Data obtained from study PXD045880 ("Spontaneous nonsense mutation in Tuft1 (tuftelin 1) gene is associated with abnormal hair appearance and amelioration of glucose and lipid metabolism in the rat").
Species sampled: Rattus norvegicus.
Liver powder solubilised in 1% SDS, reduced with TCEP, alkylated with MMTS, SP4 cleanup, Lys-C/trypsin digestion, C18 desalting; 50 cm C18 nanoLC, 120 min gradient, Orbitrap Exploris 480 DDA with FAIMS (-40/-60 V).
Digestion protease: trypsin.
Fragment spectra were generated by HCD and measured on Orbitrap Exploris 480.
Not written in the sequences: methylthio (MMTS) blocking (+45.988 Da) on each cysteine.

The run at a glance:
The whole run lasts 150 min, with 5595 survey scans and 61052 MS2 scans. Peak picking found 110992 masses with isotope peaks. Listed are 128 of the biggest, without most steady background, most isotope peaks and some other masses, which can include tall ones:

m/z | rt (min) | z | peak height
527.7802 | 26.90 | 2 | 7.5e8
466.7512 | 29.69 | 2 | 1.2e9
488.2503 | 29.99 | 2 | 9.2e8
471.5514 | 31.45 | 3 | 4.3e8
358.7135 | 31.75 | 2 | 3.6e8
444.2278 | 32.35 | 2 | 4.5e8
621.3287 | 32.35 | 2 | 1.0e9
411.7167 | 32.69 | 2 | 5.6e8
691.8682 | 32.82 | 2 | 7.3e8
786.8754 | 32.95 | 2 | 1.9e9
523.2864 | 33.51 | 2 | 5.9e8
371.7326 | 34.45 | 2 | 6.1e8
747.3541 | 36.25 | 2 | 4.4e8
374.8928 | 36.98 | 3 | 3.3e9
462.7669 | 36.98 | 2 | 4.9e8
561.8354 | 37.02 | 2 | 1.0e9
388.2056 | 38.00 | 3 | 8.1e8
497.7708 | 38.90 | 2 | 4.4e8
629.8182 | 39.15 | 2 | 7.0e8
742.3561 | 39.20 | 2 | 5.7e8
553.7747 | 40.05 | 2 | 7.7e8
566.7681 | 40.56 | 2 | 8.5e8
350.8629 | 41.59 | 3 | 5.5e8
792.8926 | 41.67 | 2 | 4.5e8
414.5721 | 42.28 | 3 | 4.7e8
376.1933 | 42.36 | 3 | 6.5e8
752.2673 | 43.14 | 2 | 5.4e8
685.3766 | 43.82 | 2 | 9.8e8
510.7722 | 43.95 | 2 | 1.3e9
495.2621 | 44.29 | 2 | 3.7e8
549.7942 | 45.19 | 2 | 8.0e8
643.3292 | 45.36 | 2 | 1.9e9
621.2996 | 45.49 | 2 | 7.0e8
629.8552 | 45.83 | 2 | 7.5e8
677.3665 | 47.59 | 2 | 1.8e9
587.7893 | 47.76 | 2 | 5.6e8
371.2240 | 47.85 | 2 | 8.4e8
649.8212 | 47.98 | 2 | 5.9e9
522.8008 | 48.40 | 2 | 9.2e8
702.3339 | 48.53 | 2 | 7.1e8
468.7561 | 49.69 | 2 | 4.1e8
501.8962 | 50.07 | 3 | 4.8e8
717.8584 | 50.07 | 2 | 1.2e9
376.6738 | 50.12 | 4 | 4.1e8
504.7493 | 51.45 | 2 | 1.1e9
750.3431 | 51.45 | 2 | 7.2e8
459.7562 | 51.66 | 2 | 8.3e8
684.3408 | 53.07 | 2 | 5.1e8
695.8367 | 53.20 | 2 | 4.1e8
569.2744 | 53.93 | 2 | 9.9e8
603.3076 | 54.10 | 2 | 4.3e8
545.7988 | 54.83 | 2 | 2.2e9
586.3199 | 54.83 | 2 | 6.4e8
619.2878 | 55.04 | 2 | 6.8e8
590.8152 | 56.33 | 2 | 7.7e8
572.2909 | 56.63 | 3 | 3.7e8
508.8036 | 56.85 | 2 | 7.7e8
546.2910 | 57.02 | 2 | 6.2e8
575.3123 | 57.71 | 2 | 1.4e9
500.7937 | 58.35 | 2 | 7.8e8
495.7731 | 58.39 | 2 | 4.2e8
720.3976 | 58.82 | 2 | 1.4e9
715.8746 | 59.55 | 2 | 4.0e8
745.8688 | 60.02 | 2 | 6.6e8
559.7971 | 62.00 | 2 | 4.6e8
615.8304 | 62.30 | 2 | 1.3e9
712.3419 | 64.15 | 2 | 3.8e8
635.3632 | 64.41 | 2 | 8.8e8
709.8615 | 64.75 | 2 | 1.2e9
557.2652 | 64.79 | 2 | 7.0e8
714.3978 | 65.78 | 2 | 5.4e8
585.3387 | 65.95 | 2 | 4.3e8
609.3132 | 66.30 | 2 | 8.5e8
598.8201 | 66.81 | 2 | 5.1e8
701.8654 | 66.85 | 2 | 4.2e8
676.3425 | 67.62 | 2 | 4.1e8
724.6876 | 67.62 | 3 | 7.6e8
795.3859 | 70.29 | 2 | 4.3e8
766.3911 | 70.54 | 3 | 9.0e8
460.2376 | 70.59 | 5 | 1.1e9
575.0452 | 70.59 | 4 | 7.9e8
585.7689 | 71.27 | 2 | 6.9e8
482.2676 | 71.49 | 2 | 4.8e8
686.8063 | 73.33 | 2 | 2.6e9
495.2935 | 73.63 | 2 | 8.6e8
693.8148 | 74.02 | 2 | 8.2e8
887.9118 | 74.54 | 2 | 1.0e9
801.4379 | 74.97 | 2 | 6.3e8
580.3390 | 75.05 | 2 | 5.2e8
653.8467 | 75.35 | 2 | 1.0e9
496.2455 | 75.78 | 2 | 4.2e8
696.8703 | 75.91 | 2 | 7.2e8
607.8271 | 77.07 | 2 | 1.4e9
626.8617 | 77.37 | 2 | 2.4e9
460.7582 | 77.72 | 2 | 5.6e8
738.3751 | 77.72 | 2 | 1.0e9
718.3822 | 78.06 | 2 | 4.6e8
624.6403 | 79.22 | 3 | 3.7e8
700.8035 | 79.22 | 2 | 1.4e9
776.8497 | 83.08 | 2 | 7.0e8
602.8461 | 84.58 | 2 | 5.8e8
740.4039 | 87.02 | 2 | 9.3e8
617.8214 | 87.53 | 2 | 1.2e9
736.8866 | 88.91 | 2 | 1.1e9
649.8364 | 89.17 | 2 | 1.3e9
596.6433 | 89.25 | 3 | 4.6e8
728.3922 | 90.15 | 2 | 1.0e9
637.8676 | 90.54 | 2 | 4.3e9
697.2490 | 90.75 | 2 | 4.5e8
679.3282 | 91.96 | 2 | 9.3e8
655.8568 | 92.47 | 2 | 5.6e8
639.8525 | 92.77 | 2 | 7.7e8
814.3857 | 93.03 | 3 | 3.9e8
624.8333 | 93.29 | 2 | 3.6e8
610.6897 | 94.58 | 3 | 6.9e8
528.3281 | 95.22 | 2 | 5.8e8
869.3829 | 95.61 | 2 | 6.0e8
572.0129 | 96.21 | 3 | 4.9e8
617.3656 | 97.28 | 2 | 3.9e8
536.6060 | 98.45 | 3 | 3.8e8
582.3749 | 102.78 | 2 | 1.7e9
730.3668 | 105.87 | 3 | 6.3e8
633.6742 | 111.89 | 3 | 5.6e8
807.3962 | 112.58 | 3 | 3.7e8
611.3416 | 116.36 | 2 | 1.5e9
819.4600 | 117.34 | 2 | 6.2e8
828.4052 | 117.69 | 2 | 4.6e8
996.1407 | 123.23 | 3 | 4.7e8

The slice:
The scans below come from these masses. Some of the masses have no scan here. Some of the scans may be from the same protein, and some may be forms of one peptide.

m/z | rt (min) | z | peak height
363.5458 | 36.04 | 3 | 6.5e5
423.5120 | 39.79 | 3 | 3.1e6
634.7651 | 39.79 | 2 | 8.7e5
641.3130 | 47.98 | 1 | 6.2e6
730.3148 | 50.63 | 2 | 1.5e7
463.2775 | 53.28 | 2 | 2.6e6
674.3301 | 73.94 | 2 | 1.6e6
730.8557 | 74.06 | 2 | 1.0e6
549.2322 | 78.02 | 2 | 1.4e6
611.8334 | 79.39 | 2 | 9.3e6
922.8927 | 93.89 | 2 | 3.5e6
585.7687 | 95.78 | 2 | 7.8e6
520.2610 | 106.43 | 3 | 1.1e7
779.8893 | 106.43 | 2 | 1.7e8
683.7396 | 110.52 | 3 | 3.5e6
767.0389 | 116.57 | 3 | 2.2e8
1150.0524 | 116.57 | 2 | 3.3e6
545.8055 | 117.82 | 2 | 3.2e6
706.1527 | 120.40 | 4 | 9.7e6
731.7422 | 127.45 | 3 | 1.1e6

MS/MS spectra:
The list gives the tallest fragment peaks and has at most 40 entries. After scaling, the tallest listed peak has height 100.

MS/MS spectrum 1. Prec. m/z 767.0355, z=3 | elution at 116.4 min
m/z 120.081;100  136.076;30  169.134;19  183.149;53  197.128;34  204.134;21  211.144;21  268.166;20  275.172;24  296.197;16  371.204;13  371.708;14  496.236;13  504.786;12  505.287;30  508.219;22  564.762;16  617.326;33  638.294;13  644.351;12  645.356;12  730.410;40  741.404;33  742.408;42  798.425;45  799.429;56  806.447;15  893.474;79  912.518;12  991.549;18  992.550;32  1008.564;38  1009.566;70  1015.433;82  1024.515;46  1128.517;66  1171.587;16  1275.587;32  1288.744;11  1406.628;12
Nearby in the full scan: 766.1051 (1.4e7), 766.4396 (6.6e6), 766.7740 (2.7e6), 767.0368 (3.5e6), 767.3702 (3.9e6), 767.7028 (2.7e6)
Peak annotations:
- 120.081: F immonium
- 1015.433: b10
- 893.474: y8
- 1128.517: b11
- 1024.515: y9
- 730.410: y7
- 617.326: y6
- 1275.587: b12
- 136.076: Y immonium
- 275.172: y3
- 508.219: b10 2+
- 204.134: y2
- 564.762: b11 2+
- 1171.587: y10
- 638.294: b12 2+
- 1406.628: b13
Top candidate: DGTTHSTSLDLFMYLNEVAGK - 90%
Source protein: Argininosuccinate synthase (Ass1, P09034)

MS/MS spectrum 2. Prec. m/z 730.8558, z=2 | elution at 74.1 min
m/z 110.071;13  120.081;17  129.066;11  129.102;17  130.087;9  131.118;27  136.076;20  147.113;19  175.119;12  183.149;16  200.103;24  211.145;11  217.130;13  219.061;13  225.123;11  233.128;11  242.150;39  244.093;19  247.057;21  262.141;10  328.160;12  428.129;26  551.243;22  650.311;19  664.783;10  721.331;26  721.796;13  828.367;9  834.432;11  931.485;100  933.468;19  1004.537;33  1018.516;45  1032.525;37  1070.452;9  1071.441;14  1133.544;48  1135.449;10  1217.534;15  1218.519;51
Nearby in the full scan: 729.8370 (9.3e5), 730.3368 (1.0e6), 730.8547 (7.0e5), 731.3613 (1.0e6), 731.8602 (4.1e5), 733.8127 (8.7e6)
Peak annotations:
- 931.485: y8
- 1133.544: y10
- 1018.516: y9
- 200.103: b3
- 551.243: y4
- 650.311: y5
- 175.119: y1
- 328.160: b4
- 834.432: y7
- 129.066: b2
Top candidate: AGAQDSPLAVQVCR - 99%
Source protein: Growth factor receptor-bound protein 14 (Grb14, O88900)

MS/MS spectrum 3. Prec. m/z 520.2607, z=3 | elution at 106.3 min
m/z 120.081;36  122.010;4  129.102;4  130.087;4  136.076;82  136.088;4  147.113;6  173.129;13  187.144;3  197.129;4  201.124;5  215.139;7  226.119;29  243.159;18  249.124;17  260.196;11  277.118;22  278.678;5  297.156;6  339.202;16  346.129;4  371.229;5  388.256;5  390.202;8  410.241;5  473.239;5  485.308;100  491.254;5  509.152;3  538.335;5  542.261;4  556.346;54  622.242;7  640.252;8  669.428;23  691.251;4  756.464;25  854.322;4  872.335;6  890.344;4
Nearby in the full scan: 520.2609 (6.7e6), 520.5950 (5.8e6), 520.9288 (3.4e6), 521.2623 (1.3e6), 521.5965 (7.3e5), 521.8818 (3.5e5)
Peak annotations:
- 485.308: y4
- 136.076: Y immonium
- 556.346: y5
- 120.081: F immonium
- 226.119: int PQ
- 756.464: y7
- 669.428: y6
- 277.118: b2
- 243.159: y4 2+
- 249.124: a2
- 339.202: int PQI
- 173.129: int SL-CO
- 260.196: y2
- 390.202: b3
- 640.252: b5
- 215.139: int LT
- 622.242: b5-H2O
- 872.335: b7-H2O
- 297.156: int APQ
- 147.113: y1
- 371.229: y3-NH3
- 491.254: b4
- 410.241: int LAPQ
- 278.678: y5 2+
- 473.239: b4-H2O
- 201.124: int SL
- 388.256: y3
- 890.344: b7
- 129.102: y1-H2O
- 197.129: int LT-H2O
- 130.087: y1-NH3
- 187.144: int LT-CO
Top candidate: FELTCYSLAPQIK - 99%
Source protein: Argininosuccinate synthase (Ass1, P09034)

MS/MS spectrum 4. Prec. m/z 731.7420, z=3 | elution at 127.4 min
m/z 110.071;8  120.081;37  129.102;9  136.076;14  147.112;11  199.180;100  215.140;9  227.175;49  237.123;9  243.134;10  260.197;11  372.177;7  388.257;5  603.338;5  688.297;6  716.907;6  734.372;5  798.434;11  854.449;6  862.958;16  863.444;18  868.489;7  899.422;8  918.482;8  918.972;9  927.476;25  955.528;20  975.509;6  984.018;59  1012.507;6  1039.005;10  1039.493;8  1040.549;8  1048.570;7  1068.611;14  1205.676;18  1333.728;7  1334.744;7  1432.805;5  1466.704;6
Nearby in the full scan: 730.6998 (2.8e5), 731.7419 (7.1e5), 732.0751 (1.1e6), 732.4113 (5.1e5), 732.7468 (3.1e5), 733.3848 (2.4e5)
Peak annotations:
- 199.180: a2
- 984.018: y16 2+
- 227.175: b2
- 120.081: F immonium
- 927.476: y15 2+
- 955.528: y8
- 1205.676: y10
- 862.958: y14 2+
- 1068.611: y9
- 136.076: Y immonium
- 798.434: y13 2+
- 147.112: y1
- 260.197: y2
- 243.134: int IE
- 918.972: y15-NH3 2+
- 215.140: int IE-CO
- 129.102: y1-H2O
- 918.482: y15-H2O 2+
- 110.071: H immonium
- 1040.549: y17 2+
- 1333.728: y11
- 372.177: int IEE
- 868.489: y7
- 854.449: y14-NH3 2+
- 975.509: y16-NH3 2+
- 716.907: y12 2+
- 1432.805: y12
- 603.338: y10 2+
- 388.257: y3
Top candidate: IIIEEYVQHLSGYFLQLK - 99%
Source protein: Prostaglandin G/H synthase 1 (Ptgs1, Q63921)

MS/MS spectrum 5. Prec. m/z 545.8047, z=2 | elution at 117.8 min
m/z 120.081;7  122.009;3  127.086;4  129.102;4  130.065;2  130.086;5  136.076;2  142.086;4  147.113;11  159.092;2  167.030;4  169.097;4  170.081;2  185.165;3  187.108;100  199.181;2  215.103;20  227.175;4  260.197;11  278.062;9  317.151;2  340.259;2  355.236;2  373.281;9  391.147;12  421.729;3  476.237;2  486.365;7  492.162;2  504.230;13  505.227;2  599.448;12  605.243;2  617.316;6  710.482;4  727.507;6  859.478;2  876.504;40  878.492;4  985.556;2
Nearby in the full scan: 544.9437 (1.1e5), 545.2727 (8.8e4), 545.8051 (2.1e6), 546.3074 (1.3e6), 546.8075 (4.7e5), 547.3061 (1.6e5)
Peak annotations:
- 187.108: a2
- 876.504: y7
- 215.103: b2
- 504.230: int CQLL
- 391.147: int CQL
- 599.448: y5
- 260.197: y2
- 147.113: y1
- 278.062: int CQ
- 373.281: y3
- 486.365: y4
- 727.507: y6
- 130.086: y1-NH3
- 129.102: y1-H2O
- 710.482: y6-NH3
- 227.175: int LL
- 340.259: int LLI
- 859.478: y7-NH3
- 355.236: int QLL
- 605.243: b5
- 492.162: b4
- 199.181: int LL-CO
Top candidate: DVCQLLILK - 99%
Source protein: Growth factor receptor-bound protein 14 (Grb14, O88900)

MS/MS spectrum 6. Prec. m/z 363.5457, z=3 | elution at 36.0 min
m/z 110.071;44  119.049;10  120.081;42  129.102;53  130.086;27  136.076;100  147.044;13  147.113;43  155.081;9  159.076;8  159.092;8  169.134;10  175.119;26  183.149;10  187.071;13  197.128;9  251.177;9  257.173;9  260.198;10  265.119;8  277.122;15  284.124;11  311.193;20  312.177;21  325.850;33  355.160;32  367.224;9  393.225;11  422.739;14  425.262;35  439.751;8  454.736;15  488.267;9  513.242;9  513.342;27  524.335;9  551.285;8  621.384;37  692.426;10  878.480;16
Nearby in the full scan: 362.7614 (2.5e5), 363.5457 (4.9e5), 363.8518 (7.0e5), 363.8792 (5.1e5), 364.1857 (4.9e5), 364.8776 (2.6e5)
Peak annotations:
- 110.071: H immonium
- 621.384: y5
- 425.262: y3
- 325.850: y9 3+
- 355.160: int PGEA
- 175.119: y1
- 312.177: y2
- 311.193: y5 2+
- 878.480: y8
- 284.124: int PGE
- 183.149: a2
- 692.426: y6
- 488.267: y9 2+
- 524.335: y4
- 551.285: int PGEAPV
- 439.751: y8 2+
Top candidate: LPGEAPVIHR - 99%
Source protein: Golgi brefeldin A resistant guanine nucleotide exchange factor 1 (Gbf1, F1M8X9)

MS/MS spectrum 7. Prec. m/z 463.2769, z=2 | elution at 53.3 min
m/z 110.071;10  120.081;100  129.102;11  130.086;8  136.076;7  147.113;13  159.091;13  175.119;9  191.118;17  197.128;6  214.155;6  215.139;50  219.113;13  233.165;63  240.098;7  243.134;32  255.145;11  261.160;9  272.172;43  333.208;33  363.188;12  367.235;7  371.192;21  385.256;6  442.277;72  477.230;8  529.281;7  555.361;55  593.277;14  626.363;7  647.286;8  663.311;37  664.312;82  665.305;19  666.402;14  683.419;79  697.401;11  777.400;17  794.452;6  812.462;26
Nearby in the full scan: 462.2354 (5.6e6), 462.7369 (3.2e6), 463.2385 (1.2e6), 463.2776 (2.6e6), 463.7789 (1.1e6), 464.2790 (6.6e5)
Peak annotations:
- 683.419: y6
- 442.277: y4
- 555.361: y5
- 215.139: a2
- 272.172: y2
- 243.134: b2
- 812.462: y7
- 371.192: b3
- 255.145: y2-NH3
- 175.119: y1
- 794.452: y7-H2O
- 385.256: y3
Top candidate: LEQLGIPR - 99%
Source protein: Rho GTPase activating protein 1 (Arhgap1, A0A0G2JYR5)

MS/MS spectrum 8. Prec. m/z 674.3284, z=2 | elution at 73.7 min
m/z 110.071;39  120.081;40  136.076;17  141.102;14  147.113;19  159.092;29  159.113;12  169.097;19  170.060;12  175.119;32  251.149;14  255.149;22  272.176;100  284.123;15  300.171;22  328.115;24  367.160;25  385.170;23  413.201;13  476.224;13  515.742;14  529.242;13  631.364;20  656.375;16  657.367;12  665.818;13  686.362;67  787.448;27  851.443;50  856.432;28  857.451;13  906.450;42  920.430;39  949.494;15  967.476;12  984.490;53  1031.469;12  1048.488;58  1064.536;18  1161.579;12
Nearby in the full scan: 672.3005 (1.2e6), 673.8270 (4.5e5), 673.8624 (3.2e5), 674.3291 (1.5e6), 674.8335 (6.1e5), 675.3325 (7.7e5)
Peak annotations:
- 272.176: a2
- 686.362: y5
- 1048.488: y8
- 984.490: y8-CH4SO
- 920.430: y7
- 175.119: y1
- 159.092: W immonium
- 856.432: y7-CH4SO
- 300.171: b2
- 515.742: y8-H2O 2+
- 665.818: precursor-NH3 2+
- 476.224: y3
- 1031.469: y8-NH3
- 1161.579: y9
Top candidate: WIQSM[Oxidation]PIWDR - 99%
Source protein: Sulfotransferase 2A2 (Sult2a2, P50235)

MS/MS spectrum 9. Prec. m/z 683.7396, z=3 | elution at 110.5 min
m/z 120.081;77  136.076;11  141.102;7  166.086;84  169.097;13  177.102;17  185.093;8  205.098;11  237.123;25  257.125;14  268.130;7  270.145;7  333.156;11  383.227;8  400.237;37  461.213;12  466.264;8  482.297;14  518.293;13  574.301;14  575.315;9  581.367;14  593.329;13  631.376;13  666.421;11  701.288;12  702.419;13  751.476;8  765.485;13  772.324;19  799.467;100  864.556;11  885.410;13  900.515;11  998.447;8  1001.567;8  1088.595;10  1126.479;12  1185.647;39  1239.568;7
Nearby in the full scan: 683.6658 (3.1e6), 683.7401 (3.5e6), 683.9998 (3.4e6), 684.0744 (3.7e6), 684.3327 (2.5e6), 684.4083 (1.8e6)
Peak annotations:
- 799.467: y7
- 1185.647: y11
- 400.237: y7 2+
- 581.367: int PATIVV
- 482.297: int PATIV
- 631.376: y5
- 702.419: y6
- 593.329: y11 2+
- 765.485: b8
- 518.293: y4
- 864.556: b9
- 900.515: y8
- 666.421: b7
- 1088.595: y10
- 383.227: int LPAT
- 1001.567: y9
- 270.145: int PAT
Top candidate: LGLPATIVVPSTTPALTIER - 99%
Source protein: L-serine dehydratase/L-threonine deaminase (Sds, P09367)

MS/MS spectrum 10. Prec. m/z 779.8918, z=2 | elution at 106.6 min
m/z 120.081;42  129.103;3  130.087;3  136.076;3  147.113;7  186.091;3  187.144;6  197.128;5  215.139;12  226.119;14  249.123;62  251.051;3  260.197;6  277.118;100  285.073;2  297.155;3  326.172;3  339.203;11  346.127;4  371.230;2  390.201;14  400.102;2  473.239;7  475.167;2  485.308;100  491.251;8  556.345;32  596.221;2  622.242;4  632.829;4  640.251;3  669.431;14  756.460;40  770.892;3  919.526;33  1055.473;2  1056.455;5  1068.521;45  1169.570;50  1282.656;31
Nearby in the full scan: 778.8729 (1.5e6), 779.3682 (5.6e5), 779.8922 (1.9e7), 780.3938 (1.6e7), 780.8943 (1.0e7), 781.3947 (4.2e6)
Same neutral mass as scan 3, in a different charge state and at about the same time. Recurring here: scan 3's b4, b5, y1, y2, y4, y5, y6 and y7.
Peak annotations:
- 485.308: y4
- 277.118: b2
- 249.123: a2
- 1169.570: y10
- 1068.521: y9
- 120.081: F immonium
- 756.460: y7
- 919.526: y8
- 556.345: y5
- 1282.656: y11
- 390.201: b3
- 669.431: y6
- 226.119: int PQ
- 215.139: int LT
- 339.203: int PQI
- 491.251: b4
- 147.113: y1
- 473.239: b4-H2O
- 260.197: y2
- 187.144: int LT-CO
- 1056.455: b9-H2O
- 197.128: int LT-H2O
- 622.242: b5-H2O
- 632.829: y11-H2O 2+
- 130.087: y1-NH3
- 640.251: b5
- 251.051: int TC
- 129.103: y1-H2O
- 136.076: Y immonium
- 297.155: int APQ
- 400.102: int CYS
- 371.230: y3-NH3
Top candidate: FELTCYSLAPQIK - 99%
Source protein: Argininosuccinate synthase (Ass1, P09034)

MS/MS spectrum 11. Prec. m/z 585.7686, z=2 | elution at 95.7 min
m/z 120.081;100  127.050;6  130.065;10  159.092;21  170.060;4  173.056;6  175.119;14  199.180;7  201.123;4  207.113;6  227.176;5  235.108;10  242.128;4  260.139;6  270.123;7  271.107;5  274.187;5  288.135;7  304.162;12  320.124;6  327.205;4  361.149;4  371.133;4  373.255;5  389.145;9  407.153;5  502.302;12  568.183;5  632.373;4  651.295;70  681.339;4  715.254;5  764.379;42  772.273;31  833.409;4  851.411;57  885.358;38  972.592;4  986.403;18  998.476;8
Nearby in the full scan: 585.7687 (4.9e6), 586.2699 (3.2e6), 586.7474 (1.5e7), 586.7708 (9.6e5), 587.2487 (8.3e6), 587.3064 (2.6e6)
Peak annotations:
- 120.081: F immonium
- 651.295: y5
- 851.411: y7
- 764.379: y6
- 175.119: y1
- 502.302: y4
- 235.108: int FS
- 389.145: b4-H2O
- 998.476: y8
- 207.113: int FS-CO
- 320.124: b3
- 173.056: b2
- 274.187: y2
- 373.255: y3
- 407.153: b4
- 201.123: int SL
Top candidate: GDFSLCEVVR - 99%
Source protein: Threonine synthase-like 2 (Thnsl2, Q5M7T9)
Probably mixed in: WTLGFCDER/2 at m/z 586.75, with b2 288.135, y2 304.162, y4 568.183, y5 715.254, y6 772.273, y7 885.358, y8 986.403

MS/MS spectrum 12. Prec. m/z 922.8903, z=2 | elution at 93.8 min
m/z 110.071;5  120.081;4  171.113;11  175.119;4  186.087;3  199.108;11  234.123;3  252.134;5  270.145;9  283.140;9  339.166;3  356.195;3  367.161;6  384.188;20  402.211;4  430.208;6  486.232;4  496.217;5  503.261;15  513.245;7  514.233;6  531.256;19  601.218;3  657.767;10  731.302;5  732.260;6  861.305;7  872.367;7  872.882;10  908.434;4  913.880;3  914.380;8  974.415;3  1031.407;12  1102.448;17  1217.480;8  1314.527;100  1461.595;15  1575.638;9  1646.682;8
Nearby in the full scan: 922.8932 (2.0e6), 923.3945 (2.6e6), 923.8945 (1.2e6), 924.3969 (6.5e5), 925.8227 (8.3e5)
Peak annotations:
- 1314.527: y11
- 384.188: b4
- 531.256: b5
- 1102.448: y9
- 1461.595: y12
- 503.261: a5
- 1031.407: y8
- 199.108: b2
- 171.113: a2
- 657.767: y11 2+
- 1575.638: y13
- 283.140: int PAN
- 270.145: b3
- 1217.480: y10
- 1646.682: y14
- 914.380: precursor-NH3 2+
- 513.245: b5-H2O
- 861.305: y6
- 872.367: y15 2+
- 430.208: int PANF
- 514.233: b5-NH3
- 367.161: b4-NH3
- 732.260: y5
- 731.302: y12 2+
- 252.134: b3-H2O
- 120.081: F immonium
- 175.119: y1
- 186.087: int AN
- 601.218: y4
- 356.195: a4
- 913.880: precursor-H2O 2+
Top candidate: TPANFPDAGLEMNYCR - 99%
Source protein: Plasminogen (Plg, Q01177)

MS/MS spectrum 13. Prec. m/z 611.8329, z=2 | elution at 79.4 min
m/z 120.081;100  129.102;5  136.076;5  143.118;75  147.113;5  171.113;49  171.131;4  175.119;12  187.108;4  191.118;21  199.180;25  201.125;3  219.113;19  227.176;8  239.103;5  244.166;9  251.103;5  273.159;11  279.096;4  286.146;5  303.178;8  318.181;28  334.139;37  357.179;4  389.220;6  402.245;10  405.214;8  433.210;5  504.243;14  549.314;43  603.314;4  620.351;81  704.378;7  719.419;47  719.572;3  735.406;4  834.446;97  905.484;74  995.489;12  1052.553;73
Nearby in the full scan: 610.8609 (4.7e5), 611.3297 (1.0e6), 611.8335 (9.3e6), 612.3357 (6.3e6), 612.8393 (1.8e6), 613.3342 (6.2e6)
Peak annotations:
- 120.081: F immonium
- 834.446: y7
- 620.351: y5
- 143.118: a2
- 905.484: y8
- 1052.553: y9
- 171.113: b2
- 719.419: y6
- 549.314: y4
- 334.139: int FAD
- 318.181: b3
- 191.118: int FA-CO
- 219.113: int FA
- 504.243: b5
- 175.119: y1
- 402.245: y3
- 303.178: y2
- 389.220: b4
- 433.210: int VFAD
- 603.314: b6
- 357.179: int ADVA
Top candidate: AVFADVAFVQR - 99%
Source protein: Threonine synthase-like 2 (Thnsl2, Q5M7T9)

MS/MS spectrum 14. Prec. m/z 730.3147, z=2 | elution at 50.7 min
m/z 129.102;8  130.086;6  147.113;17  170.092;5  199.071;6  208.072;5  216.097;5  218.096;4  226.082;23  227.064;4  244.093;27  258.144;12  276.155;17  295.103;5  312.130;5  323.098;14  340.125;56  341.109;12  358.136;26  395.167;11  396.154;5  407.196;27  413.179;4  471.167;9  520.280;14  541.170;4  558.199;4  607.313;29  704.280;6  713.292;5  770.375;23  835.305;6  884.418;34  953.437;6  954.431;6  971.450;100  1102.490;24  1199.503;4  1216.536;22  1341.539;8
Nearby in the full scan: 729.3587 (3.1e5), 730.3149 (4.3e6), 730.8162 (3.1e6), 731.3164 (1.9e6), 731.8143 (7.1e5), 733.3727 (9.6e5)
Peak annotations:
- 971.450: y8
- 340.125: b3-H2O
- 884.418: y7
- 607.313: y5
- 407.196: y3
- 244.093: b2
- 358.136: b3
- 1102.490: y9
- 226.082: b2-H2O
- 770.375: y6
- 1216.536: y10
- 276.155: y2
- 147.113: y1
- 520.280: y4
- 341.109: b3-NH3
- 258.144: y2-H2O
- 471.167: b4-H2O
- 129.102: y1-H2O
- 954.431: y8-NH3
- 953.437: y8-H2O
- 835.305: b7-H2O
- 130.086: y1-NH3
- 216.097: a2
- 558.199: b5-H2O
- 1199.503: y10-NH3
- 227.064: b2-NH3
Top candidate: ENNMSNYSLMEK - 99%
Source protein: Sulfotransferase 2A2 (Sult2a2, P50235)

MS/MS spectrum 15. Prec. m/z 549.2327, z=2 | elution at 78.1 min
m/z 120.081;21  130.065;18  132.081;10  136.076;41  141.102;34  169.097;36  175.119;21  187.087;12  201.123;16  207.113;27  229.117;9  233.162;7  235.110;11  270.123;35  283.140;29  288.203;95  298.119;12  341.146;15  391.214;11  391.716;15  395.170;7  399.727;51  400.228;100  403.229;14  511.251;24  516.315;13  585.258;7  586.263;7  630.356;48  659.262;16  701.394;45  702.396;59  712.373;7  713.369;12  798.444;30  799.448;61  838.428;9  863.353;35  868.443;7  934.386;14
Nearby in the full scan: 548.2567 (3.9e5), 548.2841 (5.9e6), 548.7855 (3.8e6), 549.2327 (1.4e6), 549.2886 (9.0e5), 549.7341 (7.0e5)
Peak annotations:
- 136.076: Y immonium
- 863.353: y7
- 207.113: a2
- 175.119: y1
- 120.081: F immonium
- 659.262: y5
- 934.386: y8
- 235.110: b2
Top candidate: YAGFSTCFR - 99%
Source protein: Serine--tRNA ligase, cytoplasmic (Sars1, Q6P799)

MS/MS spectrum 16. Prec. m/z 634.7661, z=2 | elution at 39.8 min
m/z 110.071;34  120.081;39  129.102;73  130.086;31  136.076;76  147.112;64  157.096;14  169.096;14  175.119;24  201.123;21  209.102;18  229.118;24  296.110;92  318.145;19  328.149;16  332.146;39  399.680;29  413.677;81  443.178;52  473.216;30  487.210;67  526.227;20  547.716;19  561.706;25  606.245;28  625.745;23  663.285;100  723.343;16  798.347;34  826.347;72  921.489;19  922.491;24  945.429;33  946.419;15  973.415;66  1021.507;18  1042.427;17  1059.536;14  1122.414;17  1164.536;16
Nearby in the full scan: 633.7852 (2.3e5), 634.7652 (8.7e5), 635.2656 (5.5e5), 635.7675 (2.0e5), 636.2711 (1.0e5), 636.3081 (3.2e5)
Peak annotations:
- 663.285: b5
- 296.110: y2
- 413.677: b6 2+
- 136.076: Y immonium
- 129.102: y1-H2O
- 826.347: b6
- 487.210: b7 2+
- 973.415: b7
- 147.112: y1
- 443.178: y3
- 332.146: b5 2+
- 120.081: F immonium
- 798.347: a6
- 110.071: H immonium
- 130.086: y1-NH3
- 606.245: y4
- 561.706: b8 2+
- 526.227: b4
- 1122.414: b8
Top candidate: [Gln->pyro-Glu]-QREEHYFCK - 99%
Source protein: ADP-ribose glycohydrolase MACROD1 (Macrod1, Q8K4G6)

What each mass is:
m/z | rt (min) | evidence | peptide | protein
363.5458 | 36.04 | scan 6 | LPGEAPVIHR | Gbf1
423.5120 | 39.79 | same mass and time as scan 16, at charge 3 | [Gln->pyro-Glu]-QREEHYFCK | Macrod1
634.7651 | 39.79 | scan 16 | [Gln->pyro-Glu]-QREEHYFCK | Macrod1
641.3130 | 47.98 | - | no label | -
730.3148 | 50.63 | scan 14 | ENNMSNYSLMEK | Sult2a2
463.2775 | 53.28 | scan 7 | LEQLGIPR | Arhgap1
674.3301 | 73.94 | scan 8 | WIQSM[Oxidation]PIWDR | Sult2a2
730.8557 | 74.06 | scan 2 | AGAQDSPLAVQVCR | Grb14
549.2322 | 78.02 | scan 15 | YAGFSTCFR | Sars1
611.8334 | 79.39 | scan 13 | AVFADVAFVQR | Thnsl2
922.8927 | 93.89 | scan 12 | TPANFPDAGLEMNYCR | Plg
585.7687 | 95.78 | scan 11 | GDFSLCEVVR | Thnsl2
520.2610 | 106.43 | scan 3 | FELTCYSLAPQIK | Ass1
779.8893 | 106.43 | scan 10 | FELTCYSLAPQIK | Ass1
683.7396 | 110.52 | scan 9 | LGLPATIVVPSTTPALTIER | Sds
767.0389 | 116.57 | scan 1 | DGTTHSTSLDLFMYLNEVAGK | Ass1
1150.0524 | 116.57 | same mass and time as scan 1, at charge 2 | DGTTHSTSLDLFMYLNEVAGK | Ass1
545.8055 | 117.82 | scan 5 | DVCQLLILK | Grb14
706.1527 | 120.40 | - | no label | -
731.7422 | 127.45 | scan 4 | IIIEEYVQHLSGYFLQLK | Ptgs1

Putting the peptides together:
- Scans 1, 3 and 10: 2 peptides of Argininosuccinate synthase (Ass1, P09034). These scans cover residues 128-140 and 240-260 of its 412 residues.
- Scans 2 and 5: 2 peptides of Growth factor receptor-bound protein 14 (Grb14, O88900). These scans cover residues 15-28 and 130-138 of its 538 residues.
- Scans 8 and 14: 2 peptides of Sulfotransferase 2A2 (Sult2a2, P50235). These scans cover residues 65-74 and 225-236 of its 285 residues.
- Scans 11 and 13: 2 peptides of Threonine synthase-like 2 (Thnsl2, Q5M7T9). These scans cover residues 204-214 and 298-307 of its 485 residues.